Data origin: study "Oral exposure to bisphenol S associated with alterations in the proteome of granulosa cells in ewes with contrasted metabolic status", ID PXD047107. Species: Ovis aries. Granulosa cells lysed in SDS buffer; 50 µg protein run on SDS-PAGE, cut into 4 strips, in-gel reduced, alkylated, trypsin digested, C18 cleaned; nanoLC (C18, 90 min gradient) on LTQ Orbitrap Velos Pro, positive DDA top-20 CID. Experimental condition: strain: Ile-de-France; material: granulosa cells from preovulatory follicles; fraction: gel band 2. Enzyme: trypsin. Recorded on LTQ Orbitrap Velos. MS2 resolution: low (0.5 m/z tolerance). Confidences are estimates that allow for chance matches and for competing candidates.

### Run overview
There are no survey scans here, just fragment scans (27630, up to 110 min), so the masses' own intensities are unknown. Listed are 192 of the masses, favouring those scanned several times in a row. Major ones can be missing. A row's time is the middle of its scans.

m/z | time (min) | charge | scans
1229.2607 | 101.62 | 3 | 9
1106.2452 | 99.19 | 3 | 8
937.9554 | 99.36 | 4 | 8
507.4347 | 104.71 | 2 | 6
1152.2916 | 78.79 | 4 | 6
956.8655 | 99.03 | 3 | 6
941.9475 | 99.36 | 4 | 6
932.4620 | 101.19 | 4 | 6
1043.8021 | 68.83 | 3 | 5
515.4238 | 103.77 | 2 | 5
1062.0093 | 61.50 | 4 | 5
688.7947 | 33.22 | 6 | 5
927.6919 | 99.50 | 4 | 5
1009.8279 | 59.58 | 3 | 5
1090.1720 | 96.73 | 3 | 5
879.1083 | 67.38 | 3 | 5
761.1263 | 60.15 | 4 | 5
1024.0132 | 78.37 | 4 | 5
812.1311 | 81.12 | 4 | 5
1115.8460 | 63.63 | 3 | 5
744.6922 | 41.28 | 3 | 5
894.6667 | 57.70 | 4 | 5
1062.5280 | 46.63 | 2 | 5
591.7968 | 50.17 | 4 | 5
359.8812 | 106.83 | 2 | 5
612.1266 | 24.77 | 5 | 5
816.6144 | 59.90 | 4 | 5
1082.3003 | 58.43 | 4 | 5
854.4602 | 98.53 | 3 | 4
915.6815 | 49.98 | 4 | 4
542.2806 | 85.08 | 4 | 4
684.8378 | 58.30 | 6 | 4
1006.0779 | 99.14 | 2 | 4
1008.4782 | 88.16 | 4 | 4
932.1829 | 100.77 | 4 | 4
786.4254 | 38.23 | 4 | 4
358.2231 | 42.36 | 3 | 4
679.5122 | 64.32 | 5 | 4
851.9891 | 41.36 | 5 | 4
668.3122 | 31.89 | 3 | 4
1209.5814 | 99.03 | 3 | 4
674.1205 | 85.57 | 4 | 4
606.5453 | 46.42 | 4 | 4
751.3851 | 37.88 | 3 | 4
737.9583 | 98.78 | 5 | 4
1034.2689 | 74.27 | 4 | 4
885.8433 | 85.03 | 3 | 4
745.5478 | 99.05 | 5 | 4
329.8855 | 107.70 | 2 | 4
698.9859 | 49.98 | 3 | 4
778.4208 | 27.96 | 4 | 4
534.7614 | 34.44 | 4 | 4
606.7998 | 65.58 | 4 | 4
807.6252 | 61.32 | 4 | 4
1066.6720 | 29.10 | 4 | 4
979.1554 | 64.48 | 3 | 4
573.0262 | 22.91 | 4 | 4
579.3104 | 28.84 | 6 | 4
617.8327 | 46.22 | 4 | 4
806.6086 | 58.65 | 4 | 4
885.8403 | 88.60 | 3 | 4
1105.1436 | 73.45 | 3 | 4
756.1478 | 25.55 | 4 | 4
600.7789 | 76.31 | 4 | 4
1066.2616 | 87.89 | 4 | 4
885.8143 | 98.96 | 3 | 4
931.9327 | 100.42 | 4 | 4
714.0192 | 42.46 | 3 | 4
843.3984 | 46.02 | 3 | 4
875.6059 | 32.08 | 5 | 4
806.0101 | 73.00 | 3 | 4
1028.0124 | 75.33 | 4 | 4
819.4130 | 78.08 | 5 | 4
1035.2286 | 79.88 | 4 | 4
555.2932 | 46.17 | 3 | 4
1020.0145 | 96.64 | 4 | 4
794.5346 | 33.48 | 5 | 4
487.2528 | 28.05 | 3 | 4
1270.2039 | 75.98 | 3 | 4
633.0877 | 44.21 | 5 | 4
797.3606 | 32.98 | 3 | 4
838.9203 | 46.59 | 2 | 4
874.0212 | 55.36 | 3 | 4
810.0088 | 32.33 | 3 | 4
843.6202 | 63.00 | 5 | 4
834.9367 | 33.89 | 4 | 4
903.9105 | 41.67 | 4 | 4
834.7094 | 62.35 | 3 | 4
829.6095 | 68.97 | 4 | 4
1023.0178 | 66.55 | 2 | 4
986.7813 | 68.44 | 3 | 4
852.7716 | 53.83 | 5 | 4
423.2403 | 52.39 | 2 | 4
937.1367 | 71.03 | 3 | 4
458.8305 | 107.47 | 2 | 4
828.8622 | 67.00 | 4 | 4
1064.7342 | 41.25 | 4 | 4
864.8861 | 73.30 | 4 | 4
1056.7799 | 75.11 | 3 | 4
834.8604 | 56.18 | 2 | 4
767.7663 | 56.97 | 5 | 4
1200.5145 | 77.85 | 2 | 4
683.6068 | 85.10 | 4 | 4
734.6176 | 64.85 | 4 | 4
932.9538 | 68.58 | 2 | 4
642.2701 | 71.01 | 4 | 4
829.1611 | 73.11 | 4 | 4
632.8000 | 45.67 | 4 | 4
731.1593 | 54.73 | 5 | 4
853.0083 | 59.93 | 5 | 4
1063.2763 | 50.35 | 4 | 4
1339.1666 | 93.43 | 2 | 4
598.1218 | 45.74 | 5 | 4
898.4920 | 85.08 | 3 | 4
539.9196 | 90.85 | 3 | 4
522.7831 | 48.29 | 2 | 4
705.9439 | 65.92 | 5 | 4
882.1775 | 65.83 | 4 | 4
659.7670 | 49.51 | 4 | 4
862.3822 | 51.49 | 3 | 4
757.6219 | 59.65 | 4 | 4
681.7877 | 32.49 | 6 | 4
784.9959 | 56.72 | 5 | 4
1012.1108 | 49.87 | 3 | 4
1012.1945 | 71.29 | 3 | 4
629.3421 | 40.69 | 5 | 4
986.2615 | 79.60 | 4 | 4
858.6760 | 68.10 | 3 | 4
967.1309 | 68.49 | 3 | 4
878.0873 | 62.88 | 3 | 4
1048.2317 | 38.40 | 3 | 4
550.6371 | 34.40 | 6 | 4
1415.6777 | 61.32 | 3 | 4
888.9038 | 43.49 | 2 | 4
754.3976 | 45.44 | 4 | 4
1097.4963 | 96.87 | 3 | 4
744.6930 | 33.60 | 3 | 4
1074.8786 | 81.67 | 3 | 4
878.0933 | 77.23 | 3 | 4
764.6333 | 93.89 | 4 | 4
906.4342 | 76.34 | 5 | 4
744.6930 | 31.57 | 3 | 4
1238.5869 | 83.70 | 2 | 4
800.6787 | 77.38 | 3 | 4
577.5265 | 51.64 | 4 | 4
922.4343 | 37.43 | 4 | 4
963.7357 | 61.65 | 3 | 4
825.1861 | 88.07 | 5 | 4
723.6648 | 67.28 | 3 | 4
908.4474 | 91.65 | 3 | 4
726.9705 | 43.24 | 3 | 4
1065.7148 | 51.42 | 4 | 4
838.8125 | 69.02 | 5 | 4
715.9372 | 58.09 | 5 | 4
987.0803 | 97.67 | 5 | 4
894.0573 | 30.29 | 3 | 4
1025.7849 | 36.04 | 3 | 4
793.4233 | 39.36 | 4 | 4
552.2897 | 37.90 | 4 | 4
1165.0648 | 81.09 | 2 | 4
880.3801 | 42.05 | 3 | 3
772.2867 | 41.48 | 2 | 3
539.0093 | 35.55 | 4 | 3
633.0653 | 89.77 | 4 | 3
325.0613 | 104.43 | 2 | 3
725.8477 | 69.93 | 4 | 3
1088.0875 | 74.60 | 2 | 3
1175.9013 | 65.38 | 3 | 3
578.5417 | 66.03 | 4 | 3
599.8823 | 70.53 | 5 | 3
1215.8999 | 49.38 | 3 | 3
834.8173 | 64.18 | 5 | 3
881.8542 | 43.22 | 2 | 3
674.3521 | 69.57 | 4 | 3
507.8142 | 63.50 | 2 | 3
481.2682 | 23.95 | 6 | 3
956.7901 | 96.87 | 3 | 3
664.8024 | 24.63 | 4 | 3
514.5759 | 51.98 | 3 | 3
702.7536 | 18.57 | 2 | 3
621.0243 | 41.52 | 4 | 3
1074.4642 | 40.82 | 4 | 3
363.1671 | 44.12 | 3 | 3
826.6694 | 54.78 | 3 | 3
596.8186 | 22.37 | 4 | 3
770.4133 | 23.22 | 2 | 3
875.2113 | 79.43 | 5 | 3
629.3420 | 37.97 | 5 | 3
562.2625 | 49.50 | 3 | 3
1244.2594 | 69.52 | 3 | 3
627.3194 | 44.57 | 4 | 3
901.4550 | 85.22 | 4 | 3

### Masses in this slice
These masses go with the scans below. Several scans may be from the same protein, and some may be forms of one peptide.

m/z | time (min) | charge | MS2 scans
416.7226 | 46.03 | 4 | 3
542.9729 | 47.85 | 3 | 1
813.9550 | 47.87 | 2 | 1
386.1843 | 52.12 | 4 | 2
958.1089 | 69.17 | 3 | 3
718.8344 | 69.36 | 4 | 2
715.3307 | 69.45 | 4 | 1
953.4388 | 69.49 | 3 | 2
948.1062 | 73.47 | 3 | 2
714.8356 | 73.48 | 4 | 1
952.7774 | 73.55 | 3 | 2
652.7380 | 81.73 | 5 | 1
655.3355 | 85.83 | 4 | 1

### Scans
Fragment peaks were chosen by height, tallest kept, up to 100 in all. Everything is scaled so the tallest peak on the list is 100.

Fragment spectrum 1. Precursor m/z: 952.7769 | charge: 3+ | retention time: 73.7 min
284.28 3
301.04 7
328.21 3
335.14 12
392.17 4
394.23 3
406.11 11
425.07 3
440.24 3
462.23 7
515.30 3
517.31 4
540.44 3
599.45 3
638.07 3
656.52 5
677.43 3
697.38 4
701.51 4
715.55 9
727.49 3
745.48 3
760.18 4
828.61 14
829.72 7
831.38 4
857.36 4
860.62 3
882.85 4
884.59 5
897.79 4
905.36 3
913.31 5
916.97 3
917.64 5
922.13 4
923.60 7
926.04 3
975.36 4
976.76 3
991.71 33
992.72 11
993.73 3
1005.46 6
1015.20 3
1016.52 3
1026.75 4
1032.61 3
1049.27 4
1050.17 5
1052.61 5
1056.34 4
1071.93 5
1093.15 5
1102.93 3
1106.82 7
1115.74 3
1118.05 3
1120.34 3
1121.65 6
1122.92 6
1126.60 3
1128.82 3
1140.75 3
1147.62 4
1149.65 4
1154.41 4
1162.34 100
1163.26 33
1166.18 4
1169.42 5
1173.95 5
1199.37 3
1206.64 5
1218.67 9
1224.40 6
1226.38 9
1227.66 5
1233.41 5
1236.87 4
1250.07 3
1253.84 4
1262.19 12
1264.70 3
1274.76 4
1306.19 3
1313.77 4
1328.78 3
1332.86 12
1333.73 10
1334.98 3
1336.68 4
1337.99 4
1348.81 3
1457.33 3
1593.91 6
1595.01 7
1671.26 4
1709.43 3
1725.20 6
Possible sequences:
1. C[+57.0215]C[+71.0371]AKPESERMPC[+57.0215]TEDYLSLILNR - 90%
Annotated peaks: b2 at 335.14, b3 at 406.11, b4-NH3 at 517.31, y6 at 715.55, y7 at 828.61, y7 13C at 829.72, y8 at 991.71, y8 13C at 992.72, y17 2+ at 1049.27, y19 2+ at 1162.34, y10-NH3 at 1218.67, y20 2+ at 1226.38, b22-H2O 2+ at 1332.86, y22 2+ at 1348.81, y13 at 1593.91, y13 13C at 1595.01

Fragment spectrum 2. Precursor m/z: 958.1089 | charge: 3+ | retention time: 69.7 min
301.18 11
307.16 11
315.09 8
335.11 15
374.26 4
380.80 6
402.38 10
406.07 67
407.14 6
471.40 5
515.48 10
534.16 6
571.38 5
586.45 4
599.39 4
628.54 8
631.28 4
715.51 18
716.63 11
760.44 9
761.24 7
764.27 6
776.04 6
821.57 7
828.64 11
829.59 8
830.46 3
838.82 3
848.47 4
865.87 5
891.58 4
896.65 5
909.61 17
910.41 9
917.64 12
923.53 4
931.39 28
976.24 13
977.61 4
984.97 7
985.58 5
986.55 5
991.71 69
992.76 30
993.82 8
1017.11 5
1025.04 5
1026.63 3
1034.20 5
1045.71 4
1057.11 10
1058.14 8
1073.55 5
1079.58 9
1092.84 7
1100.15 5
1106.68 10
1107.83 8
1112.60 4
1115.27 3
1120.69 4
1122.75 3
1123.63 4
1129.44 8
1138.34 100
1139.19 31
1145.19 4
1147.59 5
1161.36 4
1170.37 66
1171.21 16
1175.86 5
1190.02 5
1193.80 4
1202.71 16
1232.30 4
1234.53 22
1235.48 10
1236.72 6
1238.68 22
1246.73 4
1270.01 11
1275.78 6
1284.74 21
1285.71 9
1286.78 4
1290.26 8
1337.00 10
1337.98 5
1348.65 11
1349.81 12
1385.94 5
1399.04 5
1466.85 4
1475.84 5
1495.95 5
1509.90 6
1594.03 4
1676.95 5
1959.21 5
Against scan 1, this peptide measures about 16.00 Da heavier. Shared peaks include that scan's b2, b3, y6, y7, y8 and y13. Moved by the same mass, divided by the ion's charge: scan 1's y17 2+ to 1057.11, y19 2+ to 1170.37, y20 2+ to 1234.53.
Possible sequences:
1. C[+71.0371]C[+57.0215]AKPESERM[+15.9949]PC[+57.0215]TEDYLSLILNR - 85%
Annotated peaks: a2 at 307.16, b2 at 335.11, b6 2+ at 380.80, y3 at 402.38, b3 at 406.07, b3 13C at 407.14, y4 at 515.48, b4 at 534.16, y5 at 628.54, b5 at 631.28, y6 at 715.51, y6 13C at 716.63, b6 at 760.44, y7 at 828.64, b8 at 976.24, y8 at 991.71, y8 13C at 992.76, y17 2+ at 1057.11, b17 2+ at 1079.58, y9 at 1106.68, y9 13C at 1107.83, y19 2+ at 1170.37, y20 2+ at 1234.53, y21 2+ at 1270.01, y11 at 1337.00, y11 13C at 1337.98, b22 2+ or y22 2+ at 1349.81, y13 at 1594.03

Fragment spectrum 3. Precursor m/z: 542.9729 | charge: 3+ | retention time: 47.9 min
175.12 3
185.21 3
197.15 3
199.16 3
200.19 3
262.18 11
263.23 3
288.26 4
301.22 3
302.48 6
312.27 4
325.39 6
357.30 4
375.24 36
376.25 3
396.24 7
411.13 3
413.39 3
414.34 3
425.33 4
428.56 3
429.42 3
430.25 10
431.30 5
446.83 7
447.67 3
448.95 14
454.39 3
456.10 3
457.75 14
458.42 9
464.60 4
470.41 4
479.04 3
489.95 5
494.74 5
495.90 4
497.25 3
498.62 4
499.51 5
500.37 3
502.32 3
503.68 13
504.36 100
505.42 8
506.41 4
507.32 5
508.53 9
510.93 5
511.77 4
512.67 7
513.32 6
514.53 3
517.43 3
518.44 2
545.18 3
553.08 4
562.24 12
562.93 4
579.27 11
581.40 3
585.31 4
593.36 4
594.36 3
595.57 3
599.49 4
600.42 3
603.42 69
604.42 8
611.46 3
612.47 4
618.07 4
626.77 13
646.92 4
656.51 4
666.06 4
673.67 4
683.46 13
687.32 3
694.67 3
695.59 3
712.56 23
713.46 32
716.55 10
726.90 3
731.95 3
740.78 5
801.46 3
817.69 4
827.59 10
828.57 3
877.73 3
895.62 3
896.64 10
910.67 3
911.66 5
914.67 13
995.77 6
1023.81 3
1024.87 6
Possible sequences:
1. KAPQ[+0.9840]VSTPTLVEISR - 70%
Annotated peaks: y1 at 175.12, y2 at 262.18, y3 at 375.24, y3 13C at 376.25, y8-H2O 2+ at 448.95, y8 2+ at 457.75, y4 at 504.36, y4 13C at 505.42, b5-H2O at 507.32, y9 2+ at 508.53, b11 2+ at 562.24, y5 at 603.42, y5 13C at 604.42, b6 at 612.47, b12 2+ at 626.77, b13 2+ at 683.46, b7 at 713.46, y6 at 716.55, y8 at 914.67

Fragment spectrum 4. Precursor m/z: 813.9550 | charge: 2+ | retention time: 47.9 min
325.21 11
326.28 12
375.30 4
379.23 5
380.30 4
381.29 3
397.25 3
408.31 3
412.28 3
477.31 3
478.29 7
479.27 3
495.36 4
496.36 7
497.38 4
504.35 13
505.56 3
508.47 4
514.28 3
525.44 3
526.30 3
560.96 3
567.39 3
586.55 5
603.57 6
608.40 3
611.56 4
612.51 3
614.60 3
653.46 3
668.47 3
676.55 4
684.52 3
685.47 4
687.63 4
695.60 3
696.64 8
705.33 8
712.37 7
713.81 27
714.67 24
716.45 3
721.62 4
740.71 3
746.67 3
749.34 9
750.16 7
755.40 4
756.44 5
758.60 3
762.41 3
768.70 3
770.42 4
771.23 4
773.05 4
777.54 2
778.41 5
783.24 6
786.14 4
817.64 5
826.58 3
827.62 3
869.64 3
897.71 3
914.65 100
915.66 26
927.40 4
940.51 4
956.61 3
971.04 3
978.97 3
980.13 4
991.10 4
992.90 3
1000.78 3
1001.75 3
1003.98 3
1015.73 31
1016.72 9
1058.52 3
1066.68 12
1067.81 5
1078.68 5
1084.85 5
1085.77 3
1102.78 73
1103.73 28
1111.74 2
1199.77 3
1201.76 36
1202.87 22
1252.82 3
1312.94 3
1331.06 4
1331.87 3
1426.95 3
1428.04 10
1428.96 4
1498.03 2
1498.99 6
Possible sequences:
1. KAPQ[+0.9840]VSTPTLVEISR - 95%
Annotated peaks: y3 at 375.30, b4-H2O at 408.31, y4 at 504.35, b5 at 525.44, y5-NH3 at 586.55, y5 at 603.57, b7-H2O at 695.60, y6 at 716.45, y7 at 817.64, y8 at 914.65, y8 13C at 915.66, y9 at 1015.73, y9 13C at 1016.72, y10-H2O at 1084.85, y10 at 1102.78, y10 13C at 1103.73, y11 at 1201.76, y11 13C at 1202.87, b12 at 1252.82, y12-H2O at 1312.94, y13 at 1428.04, y13 13C at 1428.96, y14 at 1498.99

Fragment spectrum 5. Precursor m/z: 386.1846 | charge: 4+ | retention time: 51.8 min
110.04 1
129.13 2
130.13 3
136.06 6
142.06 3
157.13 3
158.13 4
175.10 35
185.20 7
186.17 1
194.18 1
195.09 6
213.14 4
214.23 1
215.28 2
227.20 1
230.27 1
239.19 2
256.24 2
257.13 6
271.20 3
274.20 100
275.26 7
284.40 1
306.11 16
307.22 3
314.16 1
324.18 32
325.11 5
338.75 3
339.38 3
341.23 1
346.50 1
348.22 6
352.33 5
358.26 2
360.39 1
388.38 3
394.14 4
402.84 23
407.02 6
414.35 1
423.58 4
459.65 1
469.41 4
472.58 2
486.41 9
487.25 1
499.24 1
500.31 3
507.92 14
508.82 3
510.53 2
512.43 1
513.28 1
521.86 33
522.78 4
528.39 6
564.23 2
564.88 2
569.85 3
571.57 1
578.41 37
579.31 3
Possible sequences: unknown

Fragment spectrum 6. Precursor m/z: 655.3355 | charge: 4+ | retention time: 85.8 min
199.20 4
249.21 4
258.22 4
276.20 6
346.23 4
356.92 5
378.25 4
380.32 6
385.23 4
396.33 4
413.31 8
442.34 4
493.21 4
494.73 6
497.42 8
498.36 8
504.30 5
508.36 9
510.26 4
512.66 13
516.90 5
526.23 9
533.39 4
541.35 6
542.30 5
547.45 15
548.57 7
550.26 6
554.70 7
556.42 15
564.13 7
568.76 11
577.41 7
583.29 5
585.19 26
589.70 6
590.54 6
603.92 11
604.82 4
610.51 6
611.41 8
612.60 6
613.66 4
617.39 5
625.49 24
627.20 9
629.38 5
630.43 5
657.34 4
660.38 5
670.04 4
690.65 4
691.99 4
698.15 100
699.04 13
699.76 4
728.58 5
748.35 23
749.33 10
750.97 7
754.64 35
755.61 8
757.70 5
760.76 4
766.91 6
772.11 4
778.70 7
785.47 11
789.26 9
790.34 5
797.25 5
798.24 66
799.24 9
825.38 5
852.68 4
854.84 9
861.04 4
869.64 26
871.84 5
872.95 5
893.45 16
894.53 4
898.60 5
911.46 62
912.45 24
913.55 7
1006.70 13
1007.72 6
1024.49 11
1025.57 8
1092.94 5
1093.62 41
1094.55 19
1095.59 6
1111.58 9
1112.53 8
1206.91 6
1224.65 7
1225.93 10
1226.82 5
Possible sequences:
1. MPC[+57.0215]TE[+14.0157]DYLSLILNRLC[+57.0215]VLHEK - 45%
2. MPC[+57.0215]TED[+14.0157]YLSLILNRLC[+57.0215]VLHEK - 35%
Same sequence; the site is what is uncertain.
Annotated peaks, taking the likeliest candidate: y2-H2O at 258.22, y2 at 276.20, y3 at 413.31, y4-H2O at 508.36, y4 at 526.23, b9 2+ at 556.42, y9 2+ at 585.19, b10-H2O 2+ at 603.92, y5 at 625.49, y11 2+ at 698.15, b6 at 748.35, b6 13C at 749.33, y12 2+ at 754.64, y6 at 785.47, y13-H2O 2+ at 789.26, y13 2+ at 798.24, y14 2+ at 854.84, b14 2+ at 861.04, b7-H2O at 893.45, b7-H2O 13C at 894.53, y7 at 898.60, b7 at 911.46, b7 13C at 912.45, b8 at 1024.49, b8 13C at 1025.57, b9 at 1111.58, b10 at 1224.65

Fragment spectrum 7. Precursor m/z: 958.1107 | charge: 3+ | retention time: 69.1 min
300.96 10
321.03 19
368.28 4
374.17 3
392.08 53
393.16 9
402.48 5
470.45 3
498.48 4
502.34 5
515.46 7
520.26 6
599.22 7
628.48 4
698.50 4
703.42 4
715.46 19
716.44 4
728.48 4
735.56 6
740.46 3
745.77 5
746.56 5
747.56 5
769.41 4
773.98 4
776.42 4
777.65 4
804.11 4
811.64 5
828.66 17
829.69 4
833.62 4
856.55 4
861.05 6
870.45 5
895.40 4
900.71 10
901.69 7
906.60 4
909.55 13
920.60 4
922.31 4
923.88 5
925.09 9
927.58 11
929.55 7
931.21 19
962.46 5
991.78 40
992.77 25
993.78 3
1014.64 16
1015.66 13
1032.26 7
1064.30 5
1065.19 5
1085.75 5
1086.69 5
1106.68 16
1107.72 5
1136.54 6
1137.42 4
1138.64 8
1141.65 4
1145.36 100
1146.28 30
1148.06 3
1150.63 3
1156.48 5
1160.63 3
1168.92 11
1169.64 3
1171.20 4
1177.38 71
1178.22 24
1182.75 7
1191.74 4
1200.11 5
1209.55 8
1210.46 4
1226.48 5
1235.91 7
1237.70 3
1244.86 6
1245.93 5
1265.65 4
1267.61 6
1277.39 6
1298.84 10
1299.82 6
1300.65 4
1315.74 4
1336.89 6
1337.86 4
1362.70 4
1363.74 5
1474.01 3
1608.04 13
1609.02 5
The same precursor as scan 2. A modification may sit on another residue here, which would move the fragments between the two sites. Recurring here: scan 2's y4, y5, y6, y7, y8 and y9.
Possible sequences:
1. C[+57.0215]C[+57.0215]AKPESERM[+15.9949]PC[+57.0215]TE[+14.0157]DYLSLILNR - 55%
2. C[+57.0215]C[+57.0215]AKPESER[+14.0157]M[+15.9949]PC[+57.0215]TEDYLSLILNR - 15%
3. C[+57.0215]C[+57.0215]AKPESE[+14.0157]RM[+15.9949]PC[+57.0215]TEDYLSLILNR - 10%
Same sequence; the site is what is uncertain.
Annotated peaks, taking the likeliest candidate: b2 at 321.03, b3 at 392.08, b3 13C at 393.16, y4 at 515.46, b4 at 520.26, y5 at 628.48, y6-NH3 at 698.50, y6 at 715.46, y6 13C at 716.44, y7 at 828.66, y7 13C at 829.69, b8 at 962.46, y8 at 991.78, y8 13C at 992.77, y17 2+ at 1064.30, y9 at 1106.68, y9 13C at 1107.72, y19 2+ at 1177.38, b10 at 1265.65, b11 at 1362.70, y13 at 1608.04, y13 13C at 1609.02

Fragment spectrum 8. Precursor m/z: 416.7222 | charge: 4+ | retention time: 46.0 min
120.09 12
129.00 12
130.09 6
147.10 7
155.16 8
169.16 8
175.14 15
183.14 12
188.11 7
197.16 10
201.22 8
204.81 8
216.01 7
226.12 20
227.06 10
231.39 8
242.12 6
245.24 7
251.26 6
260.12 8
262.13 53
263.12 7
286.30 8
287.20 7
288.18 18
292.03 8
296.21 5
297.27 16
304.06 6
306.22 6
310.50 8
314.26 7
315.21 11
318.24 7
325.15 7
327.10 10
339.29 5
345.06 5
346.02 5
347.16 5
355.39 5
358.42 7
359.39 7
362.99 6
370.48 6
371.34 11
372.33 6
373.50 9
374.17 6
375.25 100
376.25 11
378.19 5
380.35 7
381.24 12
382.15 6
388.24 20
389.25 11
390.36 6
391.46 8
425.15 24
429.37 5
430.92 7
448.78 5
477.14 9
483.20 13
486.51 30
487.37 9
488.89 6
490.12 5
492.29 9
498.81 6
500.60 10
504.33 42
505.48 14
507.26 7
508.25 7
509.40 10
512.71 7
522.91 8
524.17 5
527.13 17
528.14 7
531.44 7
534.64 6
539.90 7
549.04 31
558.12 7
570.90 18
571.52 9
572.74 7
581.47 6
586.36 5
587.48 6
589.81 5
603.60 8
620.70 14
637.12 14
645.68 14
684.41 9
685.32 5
Possible sequences: unidentified

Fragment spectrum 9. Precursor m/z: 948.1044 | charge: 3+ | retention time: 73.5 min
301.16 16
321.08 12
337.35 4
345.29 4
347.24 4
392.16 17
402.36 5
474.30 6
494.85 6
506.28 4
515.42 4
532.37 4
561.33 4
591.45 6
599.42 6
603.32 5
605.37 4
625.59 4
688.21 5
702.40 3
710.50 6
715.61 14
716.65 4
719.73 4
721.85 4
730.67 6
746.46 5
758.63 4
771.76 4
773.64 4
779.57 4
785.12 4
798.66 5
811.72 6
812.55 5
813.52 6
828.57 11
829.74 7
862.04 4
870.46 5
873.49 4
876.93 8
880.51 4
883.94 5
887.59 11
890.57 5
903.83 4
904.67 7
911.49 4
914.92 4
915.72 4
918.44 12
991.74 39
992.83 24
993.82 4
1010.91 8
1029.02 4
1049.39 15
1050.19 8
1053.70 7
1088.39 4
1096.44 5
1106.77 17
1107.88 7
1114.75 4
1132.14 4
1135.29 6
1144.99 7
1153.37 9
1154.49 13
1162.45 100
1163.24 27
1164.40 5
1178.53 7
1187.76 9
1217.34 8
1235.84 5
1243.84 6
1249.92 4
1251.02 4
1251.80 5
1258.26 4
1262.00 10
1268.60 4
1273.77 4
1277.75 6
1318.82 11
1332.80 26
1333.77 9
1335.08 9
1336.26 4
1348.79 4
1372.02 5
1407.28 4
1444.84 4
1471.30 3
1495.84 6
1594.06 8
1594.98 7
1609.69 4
Against scan 1, the neutral mass is about 14.02 Da lighter. Shared peaks include scan 1's y6, y7, y8, y13, y17 2+ and y19 2+. Moved by the same mass: scan 1's b2 to 321.08, b3 to 392.16.
Possible sequences:
1. C[+57.0215]C[+57.0215]AKPESERMPC[+57.0215]TEDYLSLILNR - 99%
Annotated peaks: b2 at 321.08, b3 at 392.16, y3 at 402.36, y4 at 515.42, b5-H2O at 599.42, y6 at 715.61, y6 13C at 716.65, b6 at 746.46, y7 at 828.57, y7 13C at 829.74, y8 at 991.74, y8 13C at 992.83, y17 2+ at 1049.39, y9 at 1106.77, y9 13C at 1107.88, y19-H2O 2+ at 1153.37, y19 2+ at 1162.45, y20-H2O 2+ at 1217.34, y10 at 1235.84, y21 2+ at 1262.00, b21 2+ at 1277.75, y22-H2O 2+ at 1332.80, b22 2+ at 1335.08, y13 at 1594.06, y13 13C at 1594.98

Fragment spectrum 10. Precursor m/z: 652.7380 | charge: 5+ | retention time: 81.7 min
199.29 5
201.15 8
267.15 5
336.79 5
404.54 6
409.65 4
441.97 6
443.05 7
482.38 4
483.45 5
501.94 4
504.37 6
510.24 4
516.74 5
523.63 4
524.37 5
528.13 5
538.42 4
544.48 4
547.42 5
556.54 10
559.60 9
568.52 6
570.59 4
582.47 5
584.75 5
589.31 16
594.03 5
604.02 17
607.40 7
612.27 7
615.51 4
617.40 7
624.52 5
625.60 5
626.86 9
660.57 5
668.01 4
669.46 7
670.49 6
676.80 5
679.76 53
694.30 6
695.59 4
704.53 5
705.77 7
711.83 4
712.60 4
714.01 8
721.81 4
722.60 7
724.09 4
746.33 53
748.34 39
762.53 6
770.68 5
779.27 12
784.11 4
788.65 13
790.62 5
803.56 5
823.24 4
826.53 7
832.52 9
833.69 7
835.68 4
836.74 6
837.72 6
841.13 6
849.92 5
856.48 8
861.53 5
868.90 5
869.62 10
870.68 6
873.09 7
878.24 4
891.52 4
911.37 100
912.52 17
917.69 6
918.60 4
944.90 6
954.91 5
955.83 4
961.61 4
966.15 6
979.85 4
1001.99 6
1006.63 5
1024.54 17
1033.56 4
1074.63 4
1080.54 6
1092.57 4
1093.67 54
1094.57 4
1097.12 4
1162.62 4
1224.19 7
Possible sequences:
1. MPC[+71.0371]TEDYLSLILNRLC[+57.0215]VLHEKTPVSEK - 65%
Annotated peaks: a2 at 201.15, b4 at 504.37, b9 2+ at 556.54, y5 at 559.60, y15 3+ or b10-H2O 2+ at 604.02, y6 at 660.57, y17 3+ at 679.76, y12 2+ at 714.01, y19 3+ at 746.33, b6 at 748.34, y7 at 788.65, b7 at 911.37, b7 13C at 912.52, b8 at 1024.54, b9-H2O at 1093.67, b9-H2O 13C at 1094.57

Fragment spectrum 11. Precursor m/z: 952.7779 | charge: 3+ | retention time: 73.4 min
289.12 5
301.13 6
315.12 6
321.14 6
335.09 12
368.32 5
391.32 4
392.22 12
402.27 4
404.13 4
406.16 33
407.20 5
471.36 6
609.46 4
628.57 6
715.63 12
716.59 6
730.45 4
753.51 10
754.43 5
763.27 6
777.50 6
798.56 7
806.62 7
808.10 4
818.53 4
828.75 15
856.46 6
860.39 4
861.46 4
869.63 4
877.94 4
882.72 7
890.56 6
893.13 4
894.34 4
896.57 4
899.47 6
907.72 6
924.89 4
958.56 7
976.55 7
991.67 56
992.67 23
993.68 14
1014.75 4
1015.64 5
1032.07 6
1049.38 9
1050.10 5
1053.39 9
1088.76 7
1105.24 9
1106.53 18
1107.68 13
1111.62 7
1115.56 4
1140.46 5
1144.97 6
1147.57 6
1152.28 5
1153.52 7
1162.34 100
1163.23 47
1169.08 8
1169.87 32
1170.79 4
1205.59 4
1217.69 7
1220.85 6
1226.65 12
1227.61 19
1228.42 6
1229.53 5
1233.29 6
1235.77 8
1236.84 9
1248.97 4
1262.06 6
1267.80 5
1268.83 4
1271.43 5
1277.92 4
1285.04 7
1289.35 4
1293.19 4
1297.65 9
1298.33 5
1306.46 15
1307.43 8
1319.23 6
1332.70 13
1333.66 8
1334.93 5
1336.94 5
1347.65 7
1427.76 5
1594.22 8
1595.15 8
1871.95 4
Same precursor as scan 1 and at about the same time. A modification may sit on another residue here, which would move the fragments between the two sites. Shared peaks include that scan's b2, b3, y6, y7, y8, y17 2+ and y19 2+.
Possible sequences:
1. C[+71.0371]C[+57.0215]AKPESERMPC[+57.0215]TEDYLSLILNR - 75%
Annotated peaks: y2 at 289.12, b2 at 335.09, y3 at 402.27, b3 at 406.16, b3 13C at 407.20, y5 at 628.57, y6 at 715.63, y6 13C at 716.59, y7 at 828.75, b8 at 976.55, y8 at 991.67, y8 13C at 992.67, y17 2+ at 1049.38, y9-H2O at 1088.76, y9 at 1106.53, y9 13C at 1107.68, y19 2+ at 1162.34, y10 at 1235.77, b22-H2O 2+ or y22-H2O 2+ at 1332.70, y11 at 1336.94

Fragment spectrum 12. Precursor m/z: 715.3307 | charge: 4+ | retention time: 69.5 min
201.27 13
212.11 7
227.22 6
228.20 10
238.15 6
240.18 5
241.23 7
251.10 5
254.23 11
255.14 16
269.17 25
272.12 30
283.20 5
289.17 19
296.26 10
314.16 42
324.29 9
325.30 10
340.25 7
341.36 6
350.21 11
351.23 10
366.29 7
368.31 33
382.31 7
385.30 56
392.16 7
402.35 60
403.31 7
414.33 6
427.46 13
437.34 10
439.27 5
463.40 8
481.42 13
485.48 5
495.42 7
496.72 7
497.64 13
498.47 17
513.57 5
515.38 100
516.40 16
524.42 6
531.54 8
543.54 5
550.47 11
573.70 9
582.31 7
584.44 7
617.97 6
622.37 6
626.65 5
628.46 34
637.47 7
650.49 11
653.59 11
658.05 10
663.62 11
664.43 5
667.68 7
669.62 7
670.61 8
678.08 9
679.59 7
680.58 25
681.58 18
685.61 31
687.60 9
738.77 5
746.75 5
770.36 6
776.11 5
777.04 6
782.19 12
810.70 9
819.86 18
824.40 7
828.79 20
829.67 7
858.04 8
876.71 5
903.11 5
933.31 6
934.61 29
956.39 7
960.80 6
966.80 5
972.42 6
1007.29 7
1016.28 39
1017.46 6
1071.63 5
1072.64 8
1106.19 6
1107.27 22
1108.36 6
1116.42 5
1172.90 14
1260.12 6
Relative to scan 2, this peptide measures about 14.01 Da lighter. Shared peaks include scan 2's y3, y4 and y5. Shifted by that mass, divided by the ion's charge: scan 2's b3 to 392.16, b17 2+ to 1072.64.
Possible sequences:
1. C[+57.0215]C[+57.0215]AKPESERM[+15.9949]PC[+57.0215]TEDYLSLILNR - 98%
Annotated peaks: y2 at 289.17, y3-NH3 at 385.30, b3 at 392.16, y3 at 402.35, y3 13C at 403.31, y4 at 515.38, y4 13C at 516.40, y5 at 628.46, b19 3+ at 782.19, b20 3+ at 819.86, b15 2+ at 934.61, b16 2+ at 1016.28, b17 2+ at 1072.64, b19 2+ at 1172.90

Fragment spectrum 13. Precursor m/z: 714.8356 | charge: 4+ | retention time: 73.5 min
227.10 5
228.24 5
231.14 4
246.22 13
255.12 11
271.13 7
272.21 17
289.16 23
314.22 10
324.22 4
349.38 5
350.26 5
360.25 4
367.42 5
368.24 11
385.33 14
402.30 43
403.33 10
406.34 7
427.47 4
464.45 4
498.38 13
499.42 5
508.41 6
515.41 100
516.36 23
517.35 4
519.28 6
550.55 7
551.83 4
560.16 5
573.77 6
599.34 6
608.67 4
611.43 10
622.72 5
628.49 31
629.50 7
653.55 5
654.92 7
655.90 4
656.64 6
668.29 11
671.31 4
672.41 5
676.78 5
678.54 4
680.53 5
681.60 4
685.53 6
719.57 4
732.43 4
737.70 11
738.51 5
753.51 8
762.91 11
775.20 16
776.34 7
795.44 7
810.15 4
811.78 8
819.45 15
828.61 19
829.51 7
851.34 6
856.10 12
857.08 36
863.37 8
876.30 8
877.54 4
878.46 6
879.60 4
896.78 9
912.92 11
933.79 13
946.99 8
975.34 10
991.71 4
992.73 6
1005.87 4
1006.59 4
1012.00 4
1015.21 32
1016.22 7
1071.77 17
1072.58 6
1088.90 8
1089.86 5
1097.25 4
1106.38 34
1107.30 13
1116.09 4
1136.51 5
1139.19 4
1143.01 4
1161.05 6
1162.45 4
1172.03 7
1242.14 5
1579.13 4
Against scan 9, the neutral mass is about 14.02 Da heavier. The peaks in common include that scan's y3, y4, y7 and y8.
Possible sequences:
1. C[+71.0371]C[+57.0215]AKPESERMPC[+57.0215]TEDYLSLILNR - 65%
Annotated peaks: y2-NH3 at 272.21, y2 at 289.16, y3-NH3 at 385.33, y3 at 402.30, y3 13C at 403.33, y4-NH3 at 498.38, y4-NH3 13C at 499.42, y4 at 515.41, y4 13C at 516.36, y5-NH3 at 611.43, y5 at 628.49, y5 13C at 629.50, y19 3+ at 775.20, a7 or b20 3+ at 819.45, y7 at 828.61, y7 13C at 829.51, b21 3+ at 857.08, b14 2+ at 876.30, b15 2+ at 933.79, y8 at 991.71, b16 2+ at 1015.21, b17 2+ at 1071.77, b18-H2O 2+ or b18-NH3 2+ at 1106.38

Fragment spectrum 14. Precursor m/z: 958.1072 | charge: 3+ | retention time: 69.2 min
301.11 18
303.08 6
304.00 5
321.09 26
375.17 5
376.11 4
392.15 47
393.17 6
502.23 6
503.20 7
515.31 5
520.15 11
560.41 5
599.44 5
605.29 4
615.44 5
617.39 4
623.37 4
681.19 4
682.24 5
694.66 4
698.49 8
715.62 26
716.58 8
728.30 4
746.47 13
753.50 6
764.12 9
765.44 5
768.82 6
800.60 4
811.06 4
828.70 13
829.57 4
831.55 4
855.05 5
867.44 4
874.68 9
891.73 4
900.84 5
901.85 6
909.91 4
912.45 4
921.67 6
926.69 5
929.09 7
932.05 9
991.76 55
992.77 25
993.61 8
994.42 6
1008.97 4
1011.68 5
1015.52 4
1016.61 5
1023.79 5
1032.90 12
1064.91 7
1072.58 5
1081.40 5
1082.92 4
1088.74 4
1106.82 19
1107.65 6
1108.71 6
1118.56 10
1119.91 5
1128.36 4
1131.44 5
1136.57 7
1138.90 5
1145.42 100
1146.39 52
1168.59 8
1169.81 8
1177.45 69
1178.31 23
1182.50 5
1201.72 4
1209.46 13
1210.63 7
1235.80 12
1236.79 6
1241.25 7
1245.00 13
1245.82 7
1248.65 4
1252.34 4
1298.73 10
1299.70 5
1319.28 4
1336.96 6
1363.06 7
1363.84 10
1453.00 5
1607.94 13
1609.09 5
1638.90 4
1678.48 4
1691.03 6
Same precursor as scan 2. A modification may sit on another residue here, which would move the fragments between the two sites. The peaks in common include scan 2's y6, y7, y8, y9 and y11.
Possible sequences:
1. C[+57.0215]C[+57.0215]AKPESERM[+15.9949]PC[+71.0371]TEDYLSLILNR - 85%
Annotated peaks: b2 at 321.09, b3 at 392.15, b3 13C at 393.17, b5-H2O at 599.44, b5 at 617.39, y6-NH3 at 698.49, y6 at 715.62, y6 13C at 716.58, b6 at 746.47, y7 at 828.70, y7 13C at 829.57, y8 at 991.76, y8 13C at 992.77, y9-H2O at 1088.74, y9 at 1106.82, y9 13C at 1107.65, b9 at 1118.56, y19 2+ at 1177.45, y10 at 1235.80, y10 13C at 1236.79, y20 2+ at 1241.25, b10-NH3 at 1248.65, y11 at 1336.96, y13 at 1607.94, y13 13C at 1609.09

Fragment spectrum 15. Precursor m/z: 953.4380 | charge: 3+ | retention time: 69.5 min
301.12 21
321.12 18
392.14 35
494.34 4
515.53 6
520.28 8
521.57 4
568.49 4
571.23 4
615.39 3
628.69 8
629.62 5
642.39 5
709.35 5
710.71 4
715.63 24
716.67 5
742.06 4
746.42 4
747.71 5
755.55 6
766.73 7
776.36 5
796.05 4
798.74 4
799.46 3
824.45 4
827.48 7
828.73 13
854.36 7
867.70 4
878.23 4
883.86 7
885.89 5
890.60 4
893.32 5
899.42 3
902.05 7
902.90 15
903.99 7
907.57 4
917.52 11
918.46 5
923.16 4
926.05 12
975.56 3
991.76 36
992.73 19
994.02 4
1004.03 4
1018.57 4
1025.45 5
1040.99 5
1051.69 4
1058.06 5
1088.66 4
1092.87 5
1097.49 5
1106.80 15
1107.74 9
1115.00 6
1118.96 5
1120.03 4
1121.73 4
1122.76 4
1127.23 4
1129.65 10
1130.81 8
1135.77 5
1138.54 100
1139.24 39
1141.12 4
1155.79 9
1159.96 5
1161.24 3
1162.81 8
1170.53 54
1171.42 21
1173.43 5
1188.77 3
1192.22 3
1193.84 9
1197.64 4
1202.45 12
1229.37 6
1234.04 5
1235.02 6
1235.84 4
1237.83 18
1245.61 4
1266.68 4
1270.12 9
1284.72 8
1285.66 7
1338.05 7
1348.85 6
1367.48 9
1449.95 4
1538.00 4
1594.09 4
Same neutral mass as scan 12, in a different charge state and at about the same time. Recurring here: that scan's b3, y4 and y5.
Possible sequences:
1. C[+57.0215]C[+57.0215]AKPESERM[+15.9949]PC[+57.0215]TEDYLSLILNR - 99%
Annotated peaks: b2 at 321.12, b3 at 392.14, y4 at 515.53, b4 at 520.28, y5 at 628.69, y6 at 715.63, y6 13C at 716.67, b6 at 746.42, y7 at 828.73, y8 at 991.76, y8 13C at 992.73, y9 at 1106.80, y9 13C at 1107.74, y18 2+ at 1121.73, y19 2+ at 1170.53, b20 2+ at 1229.37, y13 at 1594.09

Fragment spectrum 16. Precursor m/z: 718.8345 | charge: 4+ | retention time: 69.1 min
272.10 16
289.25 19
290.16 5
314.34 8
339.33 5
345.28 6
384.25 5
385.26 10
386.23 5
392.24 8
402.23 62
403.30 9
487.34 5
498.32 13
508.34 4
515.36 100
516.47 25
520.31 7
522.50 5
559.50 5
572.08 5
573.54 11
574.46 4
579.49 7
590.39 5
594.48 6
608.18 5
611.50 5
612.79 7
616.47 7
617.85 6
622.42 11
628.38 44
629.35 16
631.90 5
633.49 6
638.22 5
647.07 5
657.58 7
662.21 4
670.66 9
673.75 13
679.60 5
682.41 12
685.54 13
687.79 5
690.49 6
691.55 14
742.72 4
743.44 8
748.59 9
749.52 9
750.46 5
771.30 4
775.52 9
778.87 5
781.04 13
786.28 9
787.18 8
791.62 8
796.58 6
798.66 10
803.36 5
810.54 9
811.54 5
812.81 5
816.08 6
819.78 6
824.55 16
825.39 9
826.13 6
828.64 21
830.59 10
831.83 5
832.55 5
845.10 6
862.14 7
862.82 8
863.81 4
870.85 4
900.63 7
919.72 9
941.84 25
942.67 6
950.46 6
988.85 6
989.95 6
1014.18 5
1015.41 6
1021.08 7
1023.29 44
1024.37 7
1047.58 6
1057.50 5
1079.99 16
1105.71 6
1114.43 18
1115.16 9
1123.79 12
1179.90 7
Possible sequences:
1. C[+57.0215]C[+57.0215]TKPESERMPC[+57.0215]TEDYLSLILNR - 75%
2. C[+57.0215]C[+57.0215]AKPESERM[+15.9949]PC[+71.0371]TEDYLSLILNR - 10%
The evidence is split between these peptides.
Annotated peaks, taking the likeliest candidate: y2-NH3 at 272.10, y2 at 289.25, y3-NH3 at 385.26, y3 at 402.23, y3 13C at 403.30, y4-NH3 at 498.32, y4 at 515.36, y4 13C at 516.47, y5 at 628.38, y5 13C at 629.35, b16 3+ at 682.41, y7-H2O or b13-H2O 2+ at 810.54, b20 3+ at 824.55, y7 at 828.64, y14 2+ at 862.82, b15 2+ at 941.84, b16 2+ at 1023.29

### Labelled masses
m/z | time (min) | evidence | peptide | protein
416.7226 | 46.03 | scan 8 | no label | -
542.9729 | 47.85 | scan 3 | KAPQ[+0.9840]VSTPTLVEISR (uncertain) | ALB, if the peptide is right
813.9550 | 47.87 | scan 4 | KAPQ[+0.9840]VSTPTLVEISR | ALB
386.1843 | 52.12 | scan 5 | no label | -
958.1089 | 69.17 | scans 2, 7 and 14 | C[+57.0215]C[+57.0215]AKPESERM[+15.9949]PC[+71.0371]TEDYLSLILNR | ALB
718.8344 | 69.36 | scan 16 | C[+57.0215]C[+57.0215]TKPESERMPC[+57.0215]TEDYLSLILNR (uncertain) | ALB of Bos taurus, a contaminant, if the peptide is right
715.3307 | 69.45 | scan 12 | C[+57.0215]C[+57.0215]AKPESERM[+15.9949]PC[+57.0215]TEDYLSLILNR | ALB
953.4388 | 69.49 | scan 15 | C[+57.0215]C[+57.0215]AKPESERM[+15.9949]PC[+57.0215]TEDYLSLILNR | ALB
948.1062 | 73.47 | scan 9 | C[+57.0215]C[+57.0215]AKPESERMPC[+57.0215]TEDYLSLILNR | ALB
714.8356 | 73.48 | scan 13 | C[+71.0371]C[+57.0215]AKPESERMPC[+57.0215]TEDYLSLILNR (uncertain) | ALB, if the peptide is right
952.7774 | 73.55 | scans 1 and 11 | C[+57.0215]C[+71.0371]AKPESERMPC[+57.0215]TEDYLSLILNR | ALB
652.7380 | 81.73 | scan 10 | MPC[+71.0371]TEDYLSLILNRLC[+57.0215]VLHEKTPVSEK (uncertain) | ALB, if the peptide is right
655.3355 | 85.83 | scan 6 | MPC[+57.0215]TE[+14.0157]DYLSLILNRLC[+57.0215]VLHEK (only a guess) | ALB, if the peptide is right

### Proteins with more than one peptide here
- Scans 1, 2, 4, 9, 12, 14 and 15: 2 peptides of Albumin (ALB, P14639). These scans cover residues 437-451 and 460-482 of its 607 residues. Scans 3, 6, 7, 10, 11 and 13 may belong here too.